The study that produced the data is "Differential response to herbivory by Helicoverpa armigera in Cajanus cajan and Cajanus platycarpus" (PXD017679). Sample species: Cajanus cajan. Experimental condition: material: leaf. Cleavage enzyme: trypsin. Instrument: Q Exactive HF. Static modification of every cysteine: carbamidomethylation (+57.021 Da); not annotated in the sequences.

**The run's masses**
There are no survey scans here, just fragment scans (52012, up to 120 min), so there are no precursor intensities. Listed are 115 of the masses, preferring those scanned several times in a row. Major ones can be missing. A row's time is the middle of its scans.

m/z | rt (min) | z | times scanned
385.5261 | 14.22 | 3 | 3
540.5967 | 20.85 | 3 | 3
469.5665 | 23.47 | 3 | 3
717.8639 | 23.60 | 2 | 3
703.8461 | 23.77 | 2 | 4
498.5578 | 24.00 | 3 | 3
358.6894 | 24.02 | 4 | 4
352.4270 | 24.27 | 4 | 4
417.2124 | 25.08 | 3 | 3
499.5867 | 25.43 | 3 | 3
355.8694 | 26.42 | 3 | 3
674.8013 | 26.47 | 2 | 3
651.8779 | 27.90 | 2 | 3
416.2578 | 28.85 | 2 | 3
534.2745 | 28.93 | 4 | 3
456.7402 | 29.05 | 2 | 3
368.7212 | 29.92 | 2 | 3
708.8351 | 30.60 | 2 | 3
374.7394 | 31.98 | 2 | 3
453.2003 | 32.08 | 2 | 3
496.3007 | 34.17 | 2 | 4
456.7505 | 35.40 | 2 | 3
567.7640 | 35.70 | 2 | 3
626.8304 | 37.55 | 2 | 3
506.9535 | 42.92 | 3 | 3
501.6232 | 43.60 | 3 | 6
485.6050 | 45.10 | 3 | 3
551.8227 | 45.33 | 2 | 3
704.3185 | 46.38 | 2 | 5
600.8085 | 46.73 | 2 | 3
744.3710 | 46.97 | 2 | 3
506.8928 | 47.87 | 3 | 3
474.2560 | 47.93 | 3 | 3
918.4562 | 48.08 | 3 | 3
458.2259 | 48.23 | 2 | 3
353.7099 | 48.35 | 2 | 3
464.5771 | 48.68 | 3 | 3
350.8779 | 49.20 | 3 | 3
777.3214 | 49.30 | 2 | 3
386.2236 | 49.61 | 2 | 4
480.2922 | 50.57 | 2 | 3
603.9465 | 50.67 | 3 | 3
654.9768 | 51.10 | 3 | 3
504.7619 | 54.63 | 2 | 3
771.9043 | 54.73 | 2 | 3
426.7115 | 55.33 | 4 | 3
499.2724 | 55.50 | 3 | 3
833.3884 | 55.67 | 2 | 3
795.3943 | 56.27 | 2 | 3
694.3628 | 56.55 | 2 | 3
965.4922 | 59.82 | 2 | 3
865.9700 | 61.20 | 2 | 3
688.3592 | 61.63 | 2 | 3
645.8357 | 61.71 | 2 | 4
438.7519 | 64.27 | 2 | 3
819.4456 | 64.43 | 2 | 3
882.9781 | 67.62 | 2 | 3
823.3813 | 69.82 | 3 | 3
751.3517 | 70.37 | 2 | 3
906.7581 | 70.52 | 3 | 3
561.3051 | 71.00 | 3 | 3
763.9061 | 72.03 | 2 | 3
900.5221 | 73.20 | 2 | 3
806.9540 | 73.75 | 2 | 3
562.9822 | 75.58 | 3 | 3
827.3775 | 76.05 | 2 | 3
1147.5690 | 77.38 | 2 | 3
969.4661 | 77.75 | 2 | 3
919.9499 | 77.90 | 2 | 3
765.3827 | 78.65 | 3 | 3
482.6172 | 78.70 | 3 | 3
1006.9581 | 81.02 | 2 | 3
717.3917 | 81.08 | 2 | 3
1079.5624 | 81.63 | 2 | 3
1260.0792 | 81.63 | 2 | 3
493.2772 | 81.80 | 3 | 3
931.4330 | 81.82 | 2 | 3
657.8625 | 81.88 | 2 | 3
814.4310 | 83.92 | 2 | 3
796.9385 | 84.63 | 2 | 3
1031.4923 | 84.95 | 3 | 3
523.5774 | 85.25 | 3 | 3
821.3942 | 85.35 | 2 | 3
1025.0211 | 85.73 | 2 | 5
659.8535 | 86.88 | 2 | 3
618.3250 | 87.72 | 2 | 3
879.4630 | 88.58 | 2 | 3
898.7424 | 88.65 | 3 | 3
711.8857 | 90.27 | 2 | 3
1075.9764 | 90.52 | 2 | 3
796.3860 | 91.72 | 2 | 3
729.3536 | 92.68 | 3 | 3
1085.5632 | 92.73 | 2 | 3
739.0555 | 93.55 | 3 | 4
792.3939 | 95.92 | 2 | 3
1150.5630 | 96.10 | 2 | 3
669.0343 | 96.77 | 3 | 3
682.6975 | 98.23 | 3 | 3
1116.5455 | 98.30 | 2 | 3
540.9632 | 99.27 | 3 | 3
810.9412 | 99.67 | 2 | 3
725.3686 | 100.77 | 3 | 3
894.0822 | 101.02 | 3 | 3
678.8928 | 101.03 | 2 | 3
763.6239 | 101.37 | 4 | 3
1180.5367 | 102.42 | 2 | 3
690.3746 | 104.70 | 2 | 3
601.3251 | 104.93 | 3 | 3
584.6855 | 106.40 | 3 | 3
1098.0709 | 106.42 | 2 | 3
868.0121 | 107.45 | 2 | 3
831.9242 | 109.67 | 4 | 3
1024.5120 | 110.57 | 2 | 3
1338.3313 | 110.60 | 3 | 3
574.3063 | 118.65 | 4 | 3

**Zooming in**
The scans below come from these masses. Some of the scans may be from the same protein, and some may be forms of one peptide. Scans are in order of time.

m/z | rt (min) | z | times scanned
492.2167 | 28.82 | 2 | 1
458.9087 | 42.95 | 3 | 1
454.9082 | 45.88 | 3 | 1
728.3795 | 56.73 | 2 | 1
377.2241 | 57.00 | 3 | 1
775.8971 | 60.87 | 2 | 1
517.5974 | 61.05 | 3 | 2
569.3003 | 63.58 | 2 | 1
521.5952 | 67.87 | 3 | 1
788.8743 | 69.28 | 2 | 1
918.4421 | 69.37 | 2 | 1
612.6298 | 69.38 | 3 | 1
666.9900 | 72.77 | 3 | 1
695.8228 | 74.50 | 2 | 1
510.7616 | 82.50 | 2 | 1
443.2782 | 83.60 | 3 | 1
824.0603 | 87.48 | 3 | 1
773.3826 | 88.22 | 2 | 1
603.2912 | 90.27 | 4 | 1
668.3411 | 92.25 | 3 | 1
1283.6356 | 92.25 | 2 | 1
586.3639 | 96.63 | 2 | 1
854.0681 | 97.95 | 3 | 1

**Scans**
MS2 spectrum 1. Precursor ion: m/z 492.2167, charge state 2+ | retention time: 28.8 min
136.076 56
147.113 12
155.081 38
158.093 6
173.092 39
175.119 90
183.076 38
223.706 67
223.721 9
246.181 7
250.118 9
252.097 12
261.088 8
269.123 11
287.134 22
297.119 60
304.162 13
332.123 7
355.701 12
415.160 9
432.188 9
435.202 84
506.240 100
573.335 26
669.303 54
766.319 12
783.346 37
Putative peptide: EANYAMER
Match confidence: 0.99
Other contenders: nothing close
Protein: Selenoprotein O (KK1_008240, A0A151U8D8)
Identified fragments: imm(Y) (136.08) | y1-NH3 (158.09) | a2 (173.09) | y1 (175.12) | b2-H2O (183.08) | int ME (261.09) | a3 (287.13) | b3-H2O (297.12) | y2 (304.16) | y3 (435.20) | y4 (506.24) | y5 (669.30) | y6-NH3 (766.32) | y6 (783.35)

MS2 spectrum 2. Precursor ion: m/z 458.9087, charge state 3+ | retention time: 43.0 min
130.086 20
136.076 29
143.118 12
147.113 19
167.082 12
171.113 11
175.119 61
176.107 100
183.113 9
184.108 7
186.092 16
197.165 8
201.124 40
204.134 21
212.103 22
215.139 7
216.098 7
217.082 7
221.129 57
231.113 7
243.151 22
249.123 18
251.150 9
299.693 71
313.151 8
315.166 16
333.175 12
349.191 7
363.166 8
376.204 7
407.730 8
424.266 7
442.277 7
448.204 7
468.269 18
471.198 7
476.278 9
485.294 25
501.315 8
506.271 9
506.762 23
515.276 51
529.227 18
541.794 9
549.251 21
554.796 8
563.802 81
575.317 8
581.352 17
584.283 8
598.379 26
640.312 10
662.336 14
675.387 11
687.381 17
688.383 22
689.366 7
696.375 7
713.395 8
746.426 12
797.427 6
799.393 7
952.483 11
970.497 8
Putative peptide: FTPNTTDLPGRR
Match confidence: 0.99
Other contenders: nothing close
Protein: Selenoprotein O (KK1_008240, A0A151U8D8)
Identified fragments: y1 (175.12) | int PN-CO (184.11) | int PN (212.10) | int NT (216.10) | int TD (217.08) | a2 (221.13) | b2-H2O (231.11) | y4²⁺ (243.15) | b2 (249.12) | y5²⁺ (299.69) | int TPN (313.15) | y10³⁺ (376.20) | y7²⁺ (407.73) | int LPGR (424.27) | y4-NH3 (468.27) | y4 (485.29) | y9-H2O²⁺ (506.27) | y9-NH3²⁺ (506.76) | y9²⁺ (515.28) | int PNTTD (529.23) | y10-H2O²⁺ (554.80) | y10²⁺ (563.80) | y5-NH3 (581.35) | y5 (598.38) | y6-NH3 (696.38) | y7-NH3 (797.43)

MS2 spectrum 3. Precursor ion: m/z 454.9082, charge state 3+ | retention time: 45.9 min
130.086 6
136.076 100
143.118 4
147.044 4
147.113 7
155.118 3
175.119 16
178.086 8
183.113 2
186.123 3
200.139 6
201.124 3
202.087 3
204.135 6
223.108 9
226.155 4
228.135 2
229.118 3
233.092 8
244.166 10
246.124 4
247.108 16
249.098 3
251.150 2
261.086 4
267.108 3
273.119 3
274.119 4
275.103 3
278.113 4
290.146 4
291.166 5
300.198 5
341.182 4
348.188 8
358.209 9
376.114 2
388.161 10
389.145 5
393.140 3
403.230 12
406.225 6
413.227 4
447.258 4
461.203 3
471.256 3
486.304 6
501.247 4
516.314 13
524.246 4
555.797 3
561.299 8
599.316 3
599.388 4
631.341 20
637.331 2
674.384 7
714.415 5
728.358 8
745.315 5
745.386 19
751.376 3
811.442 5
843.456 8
Putative peptide: QYNIEDLKNPK at M+1
Match confidence: 0.99
Other contenders: nothing close
Protein: Selenium-binding protein (KK1_003255, A0A151SQ99)
Identified fragments: y1-NH3 (130.09) | imm(Y) (136.08) | y1 (147.11) | int NI-CO (200.14) | int DL-CO (201.12) | y2-H2O (226.16) | int NI (228.14) | int DL (229.12) | y2 (244.17) | b2-H2O (274.12) | b2-NH3 (275.10) | int YN (278.11) | y5²⁺ (300.20) | y3-NH3 (341.18) | y3 (358.21) | b3-H2O (388.16) | b3-NH3 (389.15) | y7-H2O²⁺ (413.23) | int DLKN (471.26) | y4 (486.30) | b4-H2O (501.25) | y5 (599.39) | y6 (714.42) | b6-H2O (745.32) | y7 (843.46)

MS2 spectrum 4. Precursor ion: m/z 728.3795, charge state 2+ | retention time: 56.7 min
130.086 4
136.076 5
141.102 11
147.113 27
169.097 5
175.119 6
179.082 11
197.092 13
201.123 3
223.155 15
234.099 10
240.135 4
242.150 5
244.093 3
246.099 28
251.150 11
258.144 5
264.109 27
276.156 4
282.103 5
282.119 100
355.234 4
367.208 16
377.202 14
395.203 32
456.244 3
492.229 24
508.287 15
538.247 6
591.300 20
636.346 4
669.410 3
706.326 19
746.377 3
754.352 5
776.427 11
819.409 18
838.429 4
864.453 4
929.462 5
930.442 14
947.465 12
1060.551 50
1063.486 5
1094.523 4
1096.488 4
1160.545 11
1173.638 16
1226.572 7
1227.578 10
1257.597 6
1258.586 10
Putative peptide: GSHILQIDVDTEK at M+1
Match confidence: 0.99
Other contenders: nothing close
Protein: Selenium-binding protein (KK1_003255, A0A151SQ99)
Identified fragments: y1-NH3 (130.09) | y1 (147.11) | int HI-CO (223.16) | int LQ (242.15) | int HI (251.15) | y2-H2O (258.14) | b3-H2O (264.11) | y2 (276.16) | b3 (282.12) | int ILQ (355.23) | a4 (367.21) | y3 (377.20) | b4 (395.20) | int QIDV (456.24) | y4 (492.23) | b5 (508.29) | y5 (591.30) | b6 (636.35) | y6 (706.33) | y7 (819.41) | b8 (864.45) | y8-H2O (929.46) | y8-NH3 (930.44) | y8 (947.47) | y9 (1060.55) | y10 (1173.64)

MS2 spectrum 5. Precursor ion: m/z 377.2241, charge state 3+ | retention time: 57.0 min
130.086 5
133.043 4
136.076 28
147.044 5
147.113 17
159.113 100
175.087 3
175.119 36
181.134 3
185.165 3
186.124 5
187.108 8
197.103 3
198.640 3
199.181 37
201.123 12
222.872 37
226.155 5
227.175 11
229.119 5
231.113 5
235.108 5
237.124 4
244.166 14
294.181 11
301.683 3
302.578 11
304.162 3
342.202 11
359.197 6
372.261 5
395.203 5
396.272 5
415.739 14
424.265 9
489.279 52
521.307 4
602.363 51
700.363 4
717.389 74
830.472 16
Putative peptide: SVLLDIGKER
Match confidence: 0.99
Other contenders: nothing close
Protein: Selenoprotein O (KK1_008240, A0A151U8D8)
Identified fragments: a2 (159.11) | y1 (175.12) | int GK (186.12) | b2 (187.11) | int LL-CO (199.18) | int LD-CO (201.12) | int LL (227.18) | int LD (229.12) | y5²⁺ (301.68) | y2 (304.16) | int LLD (342.20) | y6²⁺ (359.20) | y7²⁺ (415.74) | y4 (489.28) | y5 (602.36) | y6-NH3 (700.36) | y6 (717.39) | y7 (830.47)

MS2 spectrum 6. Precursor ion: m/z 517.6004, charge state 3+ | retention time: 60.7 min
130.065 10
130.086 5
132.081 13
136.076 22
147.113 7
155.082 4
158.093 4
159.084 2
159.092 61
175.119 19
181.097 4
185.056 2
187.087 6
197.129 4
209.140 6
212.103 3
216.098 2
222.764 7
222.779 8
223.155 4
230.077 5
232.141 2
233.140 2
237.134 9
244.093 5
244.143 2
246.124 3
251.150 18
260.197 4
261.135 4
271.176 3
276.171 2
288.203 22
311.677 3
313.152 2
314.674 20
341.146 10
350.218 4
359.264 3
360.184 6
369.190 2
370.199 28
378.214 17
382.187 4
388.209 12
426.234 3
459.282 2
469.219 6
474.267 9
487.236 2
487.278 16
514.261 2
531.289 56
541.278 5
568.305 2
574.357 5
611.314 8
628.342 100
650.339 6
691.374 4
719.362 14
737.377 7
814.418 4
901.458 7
Putative peptide: HLHVYSWPGGELR
Match confidence: 0.99
Other contenders: nothing close
Protein: Selenium-binding protein (KK1_003255, A0A151SQ99)
Identified fragments: imm(Y) (136.08) | int PG (155.08) | y1-NH3 (158.09) | imm(W) (159.09) | y1 (175.12) | int HV-CO (209.14) | int PGG (212.10) | a2 (223.16) | b2-H2O (233.14) | int HV (237.13) | int GGE (244.09) | b4²⁺ (244.14) | b2 (251.15) | y2-NH3 (271.18) | y2 (288.20) | y6²⁺ (314.67) | int PGGE (341.15) | int LHV (350.22) | b6-H2O²⁺ (360.18) | b6²⁺ (369.19) | b3-H2O (370.20) | b3 (388.21) | a4 (459.28) | y4 (474.27) | b4 (487.28) | y5-NH3 (514.26) | y5 (531.29) | y6-NH3 (611.31) | y6 (628.34) | b5 (650.34) | b6-H2O (719.36) | b6 (737.38) | y7 (814.42) | y8 (901.46)

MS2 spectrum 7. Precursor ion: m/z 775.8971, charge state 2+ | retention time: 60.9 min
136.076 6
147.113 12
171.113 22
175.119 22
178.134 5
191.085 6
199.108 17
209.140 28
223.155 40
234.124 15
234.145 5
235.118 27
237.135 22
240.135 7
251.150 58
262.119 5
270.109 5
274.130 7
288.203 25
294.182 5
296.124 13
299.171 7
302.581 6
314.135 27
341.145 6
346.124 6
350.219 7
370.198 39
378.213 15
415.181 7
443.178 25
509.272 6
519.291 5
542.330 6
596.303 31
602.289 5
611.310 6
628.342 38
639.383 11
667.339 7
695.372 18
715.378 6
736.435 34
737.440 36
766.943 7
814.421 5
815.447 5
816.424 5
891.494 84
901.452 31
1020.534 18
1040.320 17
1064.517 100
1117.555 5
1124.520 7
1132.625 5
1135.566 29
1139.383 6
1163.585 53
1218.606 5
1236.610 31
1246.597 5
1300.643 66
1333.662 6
Same neutral mass as scan 6, at another charge and at about the same time. Shared peaks include that scan's b2, y1, y2, y6, y7 and y8.
Putative peptide: HLHVYSWPGGELR
Match confidence: 0.99
Other contenders: nothing close
Protein: Selenium-binding protein (KK1_003255, A0A151SQ99)
Identified fragments: imm(Y) (136.08) | y1 (175.12) | int HV-CO (209.14) | a2 (223.16) | int HV (237.14) | b2 (251.15) | y2 (288.20) | int PGGE (341.15) | int LHV (350.22) | b3-H2O (370.20) | y6-NH3 (611.31) | y6 (628.34) | y7 (814.42) | y8 (901.45) | y9 (1064.52) | y10 (1163.59) | y11 (1300.64)

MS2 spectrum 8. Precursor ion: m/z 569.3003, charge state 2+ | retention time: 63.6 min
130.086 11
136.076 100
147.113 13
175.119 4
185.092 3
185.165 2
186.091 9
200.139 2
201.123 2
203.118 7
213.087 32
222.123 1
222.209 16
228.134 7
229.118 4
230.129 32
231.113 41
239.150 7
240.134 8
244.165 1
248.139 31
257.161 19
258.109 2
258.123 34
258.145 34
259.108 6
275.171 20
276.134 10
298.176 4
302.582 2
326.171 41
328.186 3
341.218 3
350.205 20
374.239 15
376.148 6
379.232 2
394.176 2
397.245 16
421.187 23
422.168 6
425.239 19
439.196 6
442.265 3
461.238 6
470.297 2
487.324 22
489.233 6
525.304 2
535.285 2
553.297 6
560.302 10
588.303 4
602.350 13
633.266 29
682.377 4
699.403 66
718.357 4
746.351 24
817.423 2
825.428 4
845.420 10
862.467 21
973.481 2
Putative peptide: QFYPDLVQK
Match confidence: 0.99
Other contenders: nothing close
Protein: Selenium-binding protein (KK1_003255, A0A151SQ99)
Identified fragments: y1-NH3 (130.09) | imm(Y) (136.08) | y1 (147.11) | int PD-CO (185.09) | int VQ-CO (200.14) | int DL-CO (201.12) | int PD (213.09) | int VQ (228.13) | int DL (229.12) | y4²⁺ (244.17) | a2 (248.14) | y2-H2O (257.16) | b2-H2O (258.12) | y2-NH3 (258.15) | b2-NH3 (259.11) | y2 (275.17) | b2 (276.13) | int PDL (326.17) | int DLV (328.19) | int LVQ (341.22) | y6²⁺ (350.21) | y3 (374.24) | int YPD (376.15) | b3-H2O (421.19) | b3-NH3 (422.17) | int PDLV (425.24) | b3 (439.20) | y4-NH3 (470.30) | y4 (487.32) | int YPDL (489.23) | int PDLVQ (553.30) | y5 (602.35) | b5-H2O (633.27) | y6-NH3 (682.38) | y6 (699.40) | b6-H2O (746.35) | b7-H2O (845.42) | y7 (862.47) | b8-H2O (973.48)

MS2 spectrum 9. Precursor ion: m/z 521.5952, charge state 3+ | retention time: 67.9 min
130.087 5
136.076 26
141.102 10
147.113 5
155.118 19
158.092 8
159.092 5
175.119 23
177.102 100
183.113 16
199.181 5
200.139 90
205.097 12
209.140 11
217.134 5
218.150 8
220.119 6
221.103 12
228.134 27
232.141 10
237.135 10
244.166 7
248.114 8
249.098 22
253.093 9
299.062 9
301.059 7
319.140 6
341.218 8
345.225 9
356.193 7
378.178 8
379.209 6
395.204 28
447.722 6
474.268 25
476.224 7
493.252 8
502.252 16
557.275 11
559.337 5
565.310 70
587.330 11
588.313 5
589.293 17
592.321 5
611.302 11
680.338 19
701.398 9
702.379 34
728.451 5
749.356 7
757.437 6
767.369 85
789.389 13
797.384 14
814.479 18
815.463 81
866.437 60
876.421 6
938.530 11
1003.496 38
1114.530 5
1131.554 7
Putative peptide: GFNLQHVSDGLYGR
Match confidence: 0.99
Other contenders: nothing close
Protein: Selenium-binding protein (KK1_003255, A0A151SQ99)
Identified fragments: imm(Y) (136.08) | y1-NH3 (158.09) | y1 (175.12) | a2 (177.10) | int NL-CO (200.14) | b2 (205.10) | int HV-CO (209.14) | int NL (228.13) | y2 (232.14) | int HV (237.14) | b3 (319.14) | int NLQ (356.19) | y3-NH3 (378.18) | int LQH (379.21) | y3 (395.20) | int NLQH (493.25) | y9²⁺ (502.25) | y10-H2O²⁺ (557.28) | y5 (565.31) | y6 (680.34) | y7-H2O (749.36) | y7 (767.37) | y8 (866.44) | y9 (1003.50) | y10-NH3 (1114.53) | y10 (1131.55)

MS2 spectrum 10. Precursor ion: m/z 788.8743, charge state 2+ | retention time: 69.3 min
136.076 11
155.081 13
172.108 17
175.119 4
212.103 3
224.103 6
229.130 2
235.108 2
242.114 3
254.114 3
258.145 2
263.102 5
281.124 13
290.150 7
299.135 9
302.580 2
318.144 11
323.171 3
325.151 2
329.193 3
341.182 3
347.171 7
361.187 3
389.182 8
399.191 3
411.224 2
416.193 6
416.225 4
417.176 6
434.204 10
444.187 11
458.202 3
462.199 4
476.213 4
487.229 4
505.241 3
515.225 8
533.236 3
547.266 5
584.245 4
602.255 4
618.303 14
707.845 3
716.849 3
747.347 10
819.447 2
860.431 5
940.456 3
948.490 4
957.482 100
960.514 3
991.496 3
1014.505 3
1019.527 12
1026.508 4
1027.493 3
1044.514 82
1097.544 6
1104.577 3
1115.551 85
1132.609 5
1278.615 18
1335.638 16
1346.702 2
Putative peptide: SGPGYASPLEAMSGPR
Match confidence: 0.99
Other contenders: nothing close
Protein: Selenium-binding protein (KK1_003255, A0A151SQ99)
Identified fragments: imm(Y) (136.08) | int GP (155.08) | y1 (175.12) | int GPG (212.10) | b3-H2O (224.10) | int YA (235.11) | b3 (242.11) | b4-H2O (281.12) | b4 (299.14) | int PGY (318.14) | y3 (329.19) | int PGYA (389.18) | int PLEA (411.22) | y4 (416.23) | a5 (434.20) | b5-H2O (444.19) | b5 (462.20) | int PGYAS (476.21) | a6 (505.24) | b6-H2O (515.23) | b6 (533.24) | y5 (547.27) | b7-H2O (602.26) | y6 (618.30) | y14-H2O²⁺ (707.85) | y14²⁺ (716.85) | y7 (747.35) | y8 (860.43) | y9-NH3 (940.46) | y9 (957.48) | y10-H2O (1026.51) | y10-NH3 (1027.49) | y10 (1044.51) | y11-H2O (1097.54) | y11 (1115.55) | y12 (1278.62) | y13 (1335.64)

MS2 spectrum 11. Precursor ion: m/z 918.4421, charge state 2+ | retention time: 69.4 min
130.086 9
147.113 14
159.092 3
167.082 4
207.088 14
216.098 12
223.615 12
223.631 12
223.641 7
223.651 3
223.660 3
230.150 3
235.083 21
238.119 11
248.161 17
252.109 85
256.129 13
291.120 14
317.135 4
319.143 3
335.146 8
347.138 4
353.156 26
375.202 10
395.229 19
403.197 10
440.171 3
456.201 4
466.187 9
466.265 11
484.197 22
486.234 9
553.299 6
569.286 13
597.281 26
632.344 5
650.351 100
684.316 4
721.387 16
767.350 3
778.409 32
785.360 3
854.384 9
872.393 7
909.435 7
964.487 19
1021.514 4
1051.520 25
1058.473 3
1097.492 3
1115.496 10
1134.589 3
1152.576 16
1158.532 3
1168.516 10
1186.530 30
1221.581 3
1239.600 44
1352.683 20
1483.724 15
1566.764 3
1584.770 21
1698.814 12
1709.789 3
Putative peptide: HNTMISTSWGAPSAFTK
Match confidence: 0.99
Other contenders: nothing close
Protein: Selenium-binding protein (KK1_003255, A0A151SQ99)
Identified fragments: y1-NH3 (130.09) | y1 (147.11) | imm(W) (159.09) | int NT (216.10) | y2-H2O (230.15) | b2-NH3 (235.08) | int APS-H2O (238.12) | y2 (248.16) | b2 (252.11) | int APS (256.13) | b3-H2O (335.15) | int NTM (347.14) | b3 (353.16) | y3 (395.23) | int PSAF (403.20) | a4 (456.20) | b4-H2O (466.19) | y4 (466.27) | b4 (484.20) | y5 (553.30) | a5 (569.29) | b5 (597.28) | y6-H2O (632.34) | y6 (650.35) | b6 (684.32) | y7 (721.39) | b7-H2O (767.35) | y8 (778.41) | b7 (785.36) | b8-H2O (854.38) | b8 (872.39) | prec-H2O²⁺ (909.44) | y9 (964.49) | y10 (1051.52) | b9 (1058.47) | b10-H2O (1097.49) | b10 (1115.50) | y11 (1152.58) | a11 (1158.53) | b11-H2O (1168.52) | b11 (1186.53) | y12-H2O (1221.58) | y12 (1239.60) | y13 (1352.68) | y14 (1483.72) | y15-H2O (1566.76) | y15 (1584.77) | y16 (1698.81)

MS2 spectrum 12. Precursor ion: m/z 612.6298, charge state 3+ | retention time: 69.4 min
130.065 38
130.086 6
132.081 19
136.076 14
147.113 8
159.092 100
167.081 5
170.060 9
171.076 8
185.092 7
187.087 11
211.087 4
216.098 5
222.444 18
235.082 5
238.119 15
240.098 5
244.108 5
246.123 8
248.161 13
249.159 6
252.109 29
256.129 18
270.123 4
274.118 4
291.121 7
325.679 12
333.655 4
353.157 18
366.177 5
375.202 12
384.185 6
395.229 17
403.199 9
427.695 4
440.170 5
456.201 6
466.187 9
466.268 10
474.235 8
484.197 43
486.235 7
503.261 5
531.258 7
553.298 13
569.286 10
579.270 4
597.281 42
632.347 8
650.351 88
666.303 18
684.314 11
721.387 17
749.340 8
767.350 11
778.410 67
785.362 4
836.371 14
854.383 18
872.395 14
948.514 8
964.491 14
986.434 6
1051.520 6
Same neutral mass as scan 11, at another charge and at about the same time. The peaks in common include scan 11's y3, y4, y5, y6, y7, y8, y9 and y10.
Putative peptide: HNTMISTSWGAPSAFTK
Match confidence: 0.99
Other contenders: nothing close
Protein: Selenium-binding protein (KK1_003255, A0A151SQ99)
Identified fragments: y1-NH3 (130.09) | y1 (147.11) | imm(W) (159.09) | int PS-H2O (167.08) | int PS (185.09) | int NT (216.10) | b2-NH3 (235.08) | int APS-H2O (238.12) | int WG (244.11) | int SW-CO (246.12) | y2 (248.16) | b2 (252.11) | int APS (256.13) | int SW (274.12) | y6²⁺ (325.68) | b6-H2O²⁺ (333.66) | b3 (353.16) | y3 (395.23) | int PSAF (403.20) | b8-H2O²⁺ (427.70) | a4 (456.20) | b4-H2O (466.19) | y4 (466.27) | y9-NH3²⁺ (474.24) | b4 (484.20) | y5 (553.30) | a5 (569.29) | b5-H2O (579.27) | b5 (597.28) | y6-H2O (632.35) | y6 (650.35) | b6-H2O (666.30) | b6 (684.31) | y7 (721.39) | b7-H2O (767.35) | y8 (778.41) | b7 (785.36) | b8-H2O (854.38) | b8 (872.40) | y9 (964.49) | y10 (1051.52)

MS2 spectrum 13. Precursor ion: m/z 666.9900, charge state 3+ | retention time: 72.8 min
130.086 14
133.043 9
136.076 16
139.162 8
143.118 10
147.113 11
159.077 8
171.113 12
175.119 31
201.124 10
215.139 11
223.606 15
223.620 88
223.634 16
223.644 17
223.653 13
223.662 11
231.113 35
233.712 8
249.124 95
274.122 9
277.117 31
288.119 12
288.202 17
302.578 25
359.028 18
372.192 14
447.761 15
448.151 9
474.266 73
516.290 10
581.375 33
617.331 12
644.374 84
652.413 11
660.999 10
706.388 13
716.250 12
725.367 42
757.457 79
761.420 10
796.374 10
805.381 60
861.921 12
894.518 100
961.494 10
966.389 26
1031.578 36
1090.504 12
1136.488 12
Putative peptide: EFLCSEAMHHLGIPTTR
Match confidence: 0.99
Other contenders: nothing close
Protein: Selenoprotein O (KK1_008240, A0A151U8D8)
Identified fragments: imm(C(cam)) (133.04) | int LG-CO (143.12) | int LG (171.11) | y1 (175.12) | a2 (249.12) | int LC (274.12) | b2 (277.12) | int SEA (288.12) | b3-H2O (372.19) | y8²⁺ (447.76) | int CSEA (448.15) | y4 (474.27) | y9²⁺ (516.29) | y11²⁺ (617.33) | y6 (644.37) | y13²⁺ (725.37) | y7 (757.46) | y14-H2O²⁺ (796.37) | y14²⁺ (805.38) | y15²⁺ (861.92) | y8 (894.52) | y9 (1031.58)

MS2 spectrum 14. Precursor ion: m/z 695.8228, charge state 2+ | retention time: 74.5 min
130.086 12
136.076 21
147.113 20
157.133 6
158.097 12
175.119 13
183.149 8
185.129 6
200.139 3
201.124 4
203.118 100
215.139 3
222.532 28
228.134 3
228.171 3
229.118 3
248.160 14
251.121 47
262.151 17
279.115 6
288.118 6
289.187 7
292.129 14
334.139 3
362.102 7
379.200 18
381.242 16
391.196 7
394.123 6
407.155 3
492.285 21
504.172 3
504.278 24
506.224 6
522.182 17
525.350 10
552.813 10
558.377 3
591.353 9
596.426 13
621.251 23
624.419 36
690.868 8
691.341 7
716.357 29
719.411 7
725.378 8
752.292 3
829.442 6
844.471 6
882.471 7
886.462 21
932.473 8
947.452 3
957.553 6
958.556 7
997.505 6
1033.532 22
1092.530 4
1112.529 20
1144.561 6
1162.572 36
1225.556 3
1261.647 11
Putative peptide: FMDDYQVIMTK
Match confidence: 0.99
Other contenders: nothing close
Protein: Selenoprotein O (KK1_008240, A0A151U8D8)
Identified fragments: y1-NH3 (130.09) | imm(Y) (136.08) | y1 (147.11) | y2 (248.16) | a2 (251.12) | b2 (279.12) | int MDD (362.10) | y3 (379.20) | int YQV (391.20) | int DDY (394.12) | int DYQ (407.16) | y4 (492.29) | int YQVI (504.28) | int DYQV (506.22) | int DDYQ (522.18) | y5 (591.35) | y6 (719.41) | y7 (882.47) | y8 (997.51) | y9 (1112.53) | y10-H2O (1225.56)

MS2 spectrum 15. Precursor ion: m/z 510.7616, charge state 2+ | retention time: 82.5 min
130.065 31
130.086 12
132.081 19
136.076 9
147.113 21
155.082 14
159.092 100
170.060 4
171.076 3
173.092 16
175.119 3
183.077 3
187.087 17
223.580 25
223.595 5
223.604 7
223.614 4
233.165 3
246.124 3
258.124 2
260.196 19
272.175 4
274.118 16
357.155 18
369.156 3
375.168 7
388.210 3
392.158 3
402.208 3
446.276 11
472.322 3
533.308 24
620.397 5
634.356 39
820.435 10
Putative peptide: EAWTSWLK
Match confidence: 0.99
Other contenders: nothing close
Protein: Selenoprotein O (KK1_008240, A0A151U8D8)
Identified fragments: y1-NH3 (130.09) | y1 (147.11) | imm(W) (159.09) | a2 (173.09) | b2-H2O (183.08) | int SW-CO (246.12) | int AW (258.12) | y2 (260.20) | int SW (274.12) | int WTS-H2O (357.16) | b3-H2O (369.16) | int WTS (375.17) | y6-NH3²⁺ (402.21) | y3 (446.28) | y4 (533.31) | y5 (634.36) | y6 (820.44)

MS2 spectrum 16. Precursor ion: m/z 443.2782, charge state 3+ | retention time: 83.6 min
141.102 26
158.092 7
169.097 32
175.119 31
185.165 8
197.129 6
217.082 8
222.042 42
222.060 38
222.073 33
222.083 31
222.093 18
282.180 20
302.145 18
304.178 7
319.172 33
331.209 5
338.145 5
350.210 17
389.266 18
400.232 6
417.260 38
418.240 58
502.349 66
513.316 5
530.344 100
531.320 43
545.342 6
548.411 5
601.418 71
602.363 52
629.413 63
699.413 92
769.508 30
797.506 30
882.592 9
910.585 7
Putative peptide: RFLIVPALVSGR
Match confidence: 0.99
Other contenders: nothing close
Protein: Selenium-binding protein (KK1_003255, A0A151SQ99)
Identified fragments: int PA-CO (141.10) | y1-NH3 (158.09) | int PA (169.10) | y1 (175.12) | int VP (197.13) | int PAL (282.18) | y3-NH3 (302.15) | b2 (304.18) | y3 (319.17) | y7²⁺ (350.21) | a3 (389.27) | b3-NH3 (400.23) | b3 (417.26) | y4 (418.24) | a4 (502.35) | b4-NH3 (513.32) | b4 (530.34) | y5 (531.32) | a5 (601.42) | y6 (602.36) | b5 (629.41) | y7 (699.41) | a7 (769.51) | b7 (797.51) | a8 (882.59) | b8 (910.59)

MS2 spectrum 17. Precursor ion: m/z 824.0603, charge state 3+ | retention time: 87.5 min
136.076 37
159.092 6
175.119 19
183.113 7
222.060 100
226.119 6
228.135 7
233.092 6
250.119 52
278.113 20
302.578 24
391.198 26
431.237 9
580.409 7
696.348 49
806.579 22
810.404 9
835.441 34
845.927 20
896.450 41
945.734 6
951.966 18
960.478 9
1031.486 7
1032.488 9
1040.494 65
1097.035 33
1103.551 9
Putative peptide: NYLCQTAIDAAEIGDFEEVRR
Match confidence: 0.90
Other contenders: nothing close
Protein: Selenoprotein O (KK1_008240, A0A151U8D8)
Identified fragments: imm(Y) (136.08) | y1 (175.12) | a2 (250.12) | b2 (278.11) | b3 (391.20) | y12²⁺ (696.35) | y14²⁺ (810.40) | y6 (835.44) | y15²⁺ (845.93) | y16²⁺ (896.45) | y17-NH3²⁺ (951.97) | y17²⁺ (960.48) | y18-H2O²⁺ (1031.49) | y18²⁺ (1040.49) | y19²⁺ (1097.04) | y9-NH3 (1103.55)

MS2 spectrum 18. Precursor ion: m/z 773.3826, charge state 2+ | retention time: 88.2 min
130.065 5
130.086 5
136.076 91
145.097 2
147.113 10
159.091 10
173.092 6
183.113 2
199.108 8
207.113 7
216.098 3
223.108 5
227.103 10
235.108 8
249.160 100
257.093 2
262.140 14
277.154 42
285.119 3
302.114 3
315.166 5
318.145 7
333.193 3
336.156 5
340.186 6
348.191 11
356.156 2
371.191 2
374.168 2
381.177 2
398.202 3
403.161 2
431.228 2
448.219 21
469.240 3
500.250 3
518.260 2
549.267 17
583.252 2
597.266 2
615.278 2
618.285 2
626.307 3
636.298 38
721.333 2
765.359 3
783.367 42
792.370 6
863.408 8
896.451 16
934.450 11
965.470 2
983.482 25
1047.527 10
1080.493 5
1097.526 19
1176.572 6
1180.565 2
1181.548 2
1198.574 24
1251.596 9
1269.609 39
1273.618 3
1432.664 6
Putative peptide: LYATNSLFSTWDK
Match confidence: 0.99
Other contenders: nothing close
Protein: Selenium-binding protein (KK1_003255, A0A151SQ99)
Identified fragments: y1-NH3 (130.09) | imm(Y) (136.08) | int AT-CO (145.10) | y1 (147.11) | imm(W) (159.09) | int AT (173.09) | int YA-CO (207.11) | int TN (216.10) | int YA (235.11) | a2 (249.16) | y2 (262.14) | b2 (277.15) | int WD (302.11) | int NSL (315.17) | int YAT-H2O (318.15) | int YAT (336.16) | b3 (348.19) | int ATNS (374.17) | int TWD (403.16) | b4-H2O (431.23) | y3 (448.22) | y4 (549.27) | y5-H2O (618.29) | y11-H2O²⁺ (626.31) | y5 (636.30) | y6-H2O (765.36) | y6 (783.37) | y7 (896.45) | y8-H2O (965.47) | y8 (983.48) | y9-NH3 (1080.49) | y9 (1097.53) | y10-H2O (1180.57) | y10-NH3 (1181.55) | y10 (1198.57) | y11-H2O (1251.60) | y11 (1269.61) | y12 (1432.66)
Apparently also in the isolation window: WSPELAAACEVWK, charge 2, m/z 773.87; its peaks: y2 (333.19) | y5 (721.33) | y6 (792.37) | y7 (863.41) | y8 (934.45) | y9 (1047.53) | y10 (1176.57) | y11 (1273.62)

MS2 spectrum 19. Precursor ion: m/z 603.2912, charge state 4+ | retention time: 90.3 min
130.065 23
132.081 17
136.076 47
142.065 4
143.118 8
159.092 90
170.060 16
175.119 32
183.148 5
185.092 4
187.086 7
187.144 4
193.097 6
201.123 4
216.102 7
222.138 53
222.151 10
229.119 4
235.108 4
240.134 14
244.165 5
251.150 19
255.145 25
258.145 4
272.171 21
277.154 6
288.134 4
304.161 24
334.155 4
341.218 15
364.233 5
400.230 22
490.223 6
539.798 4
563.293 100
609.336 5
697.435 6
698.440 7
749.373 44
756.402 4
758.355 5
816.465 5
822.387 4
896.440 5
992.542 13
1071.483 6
Putative peptide: WEKPGHSPLFGYDFWYQPR
Match confidence: 0.90
Other contenders: nothing close
Protein: Selenium-binding protein (KK1_003255, A0A151SQ99)
Identified fragments: imm(Y) (136.08) | imm(W) (159.09) | y1 (175.12) | int SP (185.09) | int EK-H2O (240.13) | y2-NH3 (255.15) | int EK (258.15) | y2 (272.17) | a2 (288.13) | int FW (334.16) | y3 (400.23) | y4 (563.29) | y5 (749.37) | b7 (822.39) | y6 (896.44)

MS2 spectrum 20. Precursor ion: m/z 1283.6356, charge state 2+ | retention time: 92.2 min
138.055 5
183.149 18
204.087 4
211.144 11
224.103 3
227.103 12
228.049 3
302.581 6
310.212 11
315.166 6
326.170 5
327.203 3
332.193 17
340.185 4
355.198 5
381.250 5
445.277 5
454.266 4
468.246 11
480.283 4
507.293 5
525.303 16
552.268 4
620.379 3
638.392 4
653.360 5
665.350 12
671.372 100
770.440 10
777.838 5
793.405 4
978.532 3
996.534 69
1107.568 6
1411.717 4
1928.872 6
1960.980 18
Putative peptide: GSPIVAITDDGETWQPEVPEIQGK
Match confidence: 0.90
Other contenders: nothing close
Protein: Selenium-binding protein (KK1_003255, A0A151SQ99)
Identified fragments: int PI-CO (183.15) | int PI (211.14) | b3-H2O (224.10) | int PE (227.10) | int PIV (310.21) | y3-NH3 (315.17) | int PEV (326.17) | a4 (327.20) | y3 (332.19) | int PEI (340.19) | b4 (355.20) | int PIVA (381.25) | y4 (445.28) | b5 (454.27) | int PEIQ (468.25) | b6-H2O (507.29) | b6 (525.30) | int PEVPE (552.27) | b7-H2O (620.38) | b7 (638.39) | y6-H2O (653.36) | int PEVPEI (665.35) | y6 (671.37) | y7 (770.44) | y9-H2O (978.53) | y9 (996.53) | y10-NH3 (1107.57) | y12 (1411.72) | y17 (1928.87)

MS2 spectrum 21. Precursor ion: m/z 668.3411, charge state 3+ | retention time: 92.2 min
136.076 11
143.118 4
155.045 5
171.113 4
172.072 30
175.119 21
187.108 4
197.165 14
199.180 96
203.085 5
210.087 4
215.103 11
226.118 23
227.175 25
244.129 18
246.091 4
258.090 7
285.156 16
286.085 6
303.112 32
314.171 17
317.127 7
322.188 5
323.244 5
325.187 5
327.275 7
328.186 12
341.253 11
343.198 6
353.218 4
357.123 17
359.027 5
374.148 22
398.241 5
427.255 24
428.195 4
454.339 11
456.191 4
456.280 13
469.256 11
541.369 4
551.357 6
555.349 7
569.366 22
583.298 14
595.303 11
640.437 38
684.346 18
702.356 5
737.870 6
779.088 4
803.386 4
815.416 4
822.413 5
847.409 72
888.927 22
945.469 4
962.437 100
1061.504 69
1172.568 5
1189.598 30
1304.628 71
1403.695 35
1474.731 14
Putative peptide: LLGNMAVDKVDYTNFFR
Match confidence: 0.99
Other contenders: nothing close
Protein: Selenoprotein O (KK1_008240, A0A151U8D8)
Identified fragments: imm(Y) (136.08) | int LG-CO (143.12) | int LG (171.11) | int GN (172.07) | y1 (175.12) | int VD-CO (187.11) | a2 (199.18) | int MA (203.09) | int VD (215.10) | b2 (227.18) | int DK (244.13) | int NM (246.09) | int LGN (285.16) | int GNM (303.11) | int NMA (317.13) | y2 (322.19) | int VDK (343.20) | int GNMA (374.15) | b4 (398.24) | y3 (469.26) | y4 (583.30) | y9²⁺ (595.30) | y5 (684.35) | y11²⁺ (702.36) | y12²⁺ (737.87) | y13²⁺ (803.39) | y6 (847.41) | y15²⁺ (888.93) | y16²⁺ (945.47) | y7 (962.44) | y8 (1061.50) | y9-NH3 (1172.57) | y9 (1189.60) | y10 (1304.63) | y11 (1403.70) | y12 (1474.73)

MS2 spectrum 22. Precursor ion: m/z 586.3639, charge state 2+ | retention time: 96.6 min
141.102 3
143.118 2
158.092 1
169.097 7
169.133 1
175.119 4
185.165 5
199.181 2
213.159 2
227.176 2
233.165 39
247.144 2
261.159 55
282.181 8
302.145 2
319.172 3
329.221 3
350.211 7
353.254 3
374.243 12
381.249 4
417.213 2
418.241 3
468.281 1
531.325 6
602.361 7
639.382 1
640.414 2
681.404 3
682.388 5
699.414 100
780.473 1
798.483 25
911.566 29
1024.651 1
Compared with scan 16, this peptide measures about 156.10 Da lighter. Shared peaks include that scan's y1, y3, y4, y5, y6, y7 and y7²⁺. Moved by the same mass: that scan's b3 to 261.16 (b2 here), b4 to 374.24 (b3 here).
Putative peptide: FLIVPALVSGR
Match confidence: 0.99
Other contenders: nothing close
Protein: Selenium-binding protein (KK1_003255, A0A151SQ99)
Identified fragments: int PA-CO (141.10) | y1-NH3 (158.09) | int PA (169.10) | y1 (175.12) | int IV-CO (185.17) | int LI-CO (199.18) | int IV (213.16) | int LI (227.18) | a2 (233.17) | b2 (261.16) | int PAL (282.18) | y3-NH3 (302.15) | y3 (319.17) | y7²⁺ (350.21) | b3 (374.24) | int IVPA (381.25) | y4 (418.24) | int PALVS (468.28) | y5 (531.33) | y6 (602.36) | y7-H2O (681.40) | y7-NH3 (682.39) | y7 (699.41) | y8-H2O (780.47) | y8 (798.48) | y9 (911.57) | y10 (1024.65)

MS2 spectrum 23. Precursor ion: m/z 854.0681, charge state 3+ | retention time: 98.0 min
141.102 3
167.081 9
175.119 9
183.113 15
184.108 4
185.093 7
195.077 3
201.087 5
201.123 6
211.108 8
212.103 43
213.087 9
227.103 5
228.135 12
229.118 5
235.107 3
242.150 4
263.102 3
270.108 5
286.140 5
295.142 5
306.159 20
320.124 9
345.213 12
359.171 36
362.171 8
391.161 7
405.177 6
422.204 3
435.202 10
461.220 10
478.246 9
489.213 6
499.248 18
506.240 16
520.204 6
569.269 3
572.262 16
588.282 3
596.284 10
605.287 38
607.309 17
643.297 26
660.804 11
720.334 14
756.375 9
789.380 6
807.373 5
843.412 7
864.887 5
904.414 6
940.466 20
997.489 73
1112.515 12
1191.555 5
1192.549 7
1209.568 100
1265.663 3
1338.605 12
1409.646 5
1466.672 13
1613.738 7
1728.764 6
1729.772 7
Putative peptide: INPNFFVDFGAEPDGPSLAHEMR
Match confidence: 0.99
Other contenders: nothing close
Protein: Selenium-binding protein (KK1_003255, A0A151SQ99)
Identified fragments: int PS-H2O (167.08) | y1 (175.12) | int SL-H2O (183.11) | int NP-CO (184.11) | int PS (185.09) | int AE (201.09) | int SL (201.12) | b2-NH3 (211.11) | int NP (212.10) | int PD (213.09) | int EP (227.10) | b2 (228.14) | int DF-CO (235.11) | int DF (263.10) | int PDG (270.11) | int FF (295.14) | y2 (306.16) | int DFG (320.12) | int PNF (359.17) | int FVD (362.17) | int DFGA (391.16) | int FGAE (405.18) | y3 (435.20) | y9²⁺ (499.25) | int PNFF (506.24) | b5-NH3 (569.27) | y4 (572.26) | y11-H2O²⁺ (596.28) | y11²⁺ (605.29) | y5 (643.30) | y12-H2O²⁺ (660.80) | int PNFFVD (720.33) | y6 (756.38) | y15²⁺ (807.37) | y7 (843.41) | y16²⁺ (864.89) | y8 (940.47) | y9 (997.49) | y10 (1112.52) | y11-H2O (1191.56) | y11-NH3 (1192.55) | y11 (1209.57) | y12 (1338.61) | y13 (1409.65) | y14 (1466.67) | y15 (1613.74) | y16 (1728.76) | y16 iso1 (1729.77)

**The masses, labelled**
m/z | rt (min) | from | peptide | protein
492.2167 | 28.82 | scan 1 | EANYAMER | Selenoprotein O (A0A151U8D8)
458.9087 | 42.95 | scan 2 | FTPNTTDLPGRR | Selenoprotein O (A0A151U8D8)
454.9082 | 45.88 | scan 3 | QYNIEDLKNPK at M+1 | Selenium-binding protein (A0A151SQ99)
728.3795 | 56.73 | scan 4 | GSHILQIDVDTEK at M+1 | Selenium-binding protein (A0A151SQ99)
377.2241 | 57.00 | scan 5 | SVLLDIGKER | Selenoprotein O (A0A151U8D8)
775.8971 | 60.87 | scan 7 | HLHVYSWPGGELR | Selenium-binding protein (A0A151SQ99)
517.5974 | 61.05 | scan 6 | HLHVYSWPGGELR | Selenium-binding protein (A0A151SQ99)
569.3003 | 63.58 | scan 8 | QFYPDLVQK | Selenium-binding protein (A0A151SQ99)
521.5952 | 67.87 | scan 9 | GFNLQHVSDGLYGR | Selenium-binding protein (A0A151SQ99)
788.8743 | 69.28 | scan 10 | SGPGYASPLEAMSGPR | Selenium-binding protein (A0A151SQ99)
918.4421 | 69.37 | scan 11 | HNTMISTSWGAPSAFTK | Selenium-binding protein (A0A151SQ99)
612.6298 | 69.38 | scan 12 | HNTMISTSWGAPSAFTK | Selenium-binding protein (A0A151SQ99)
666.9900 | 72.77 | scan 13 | EFLCSEAMHHLGIPTTR | Selenoprotein O (A0A151U8D8)
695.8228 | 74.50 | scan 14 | FMDDYQVIMTK | Selenoprotein O (A0A151U8D8)
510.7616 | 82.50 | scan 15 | EAWTSWLK | Selenoprotein O (A0A151U8D8)
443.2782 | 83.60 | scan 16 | RFLIVPALVSGR | Selenium-binding protein (A0A151SQ99)
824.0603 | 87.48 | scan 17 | NYLCQTAIDAAEIGDFEEVRR | Selenoprotein O (A0A151U8D8)
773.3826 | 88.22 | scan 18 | LYATNSLFSTWDK | Selenium-binding protein (A0A151SQ99)
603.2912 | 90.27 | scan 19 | WEKPGHSPLFGYDFWYQPR | Selenium-binding protein (A0A151SQ99)
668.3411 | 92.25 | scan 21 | LLGNMAVDKVDYTNFFR | Selenoprotein O (A0A151U8D8)
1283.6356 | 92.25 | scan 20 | GSPIVAITDDGETWQPEVPEIQGK | Selenium-binding protein (A0A151SQ99)
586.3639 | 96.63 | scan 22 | FLIVPALVSGR | Selenium-binding protein (A0A151SQ99)
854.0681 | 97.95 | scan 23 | INPNFFVDFGAEPDGPSLAHEMR | Selenium-binding protein (A0A151SQ99)

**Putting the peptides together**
- Scans 1, 2, 5, 13, 14, 15, 17 and 21: 8 peptides of Selenoprotein O (KK1_008240, A0A151U8D8). These scans cover residues 169-185, 339-350, 381-388, 393-403, 418-434, 456-465, 467-474 and 505-525 of its 563 residues.
- Scans 3, 4, 6, 7, 8, 9, 10, 11, 12, 16, 18, 19, 20, 22 and 23: 13 peptides of Selenium-binding protein (KK1_003255, A0A151SQ99). These scans cover residues 10-25, 94-105, 179-241, 329-339, 353-376, 394-428 and 433-455 of its 467 residues.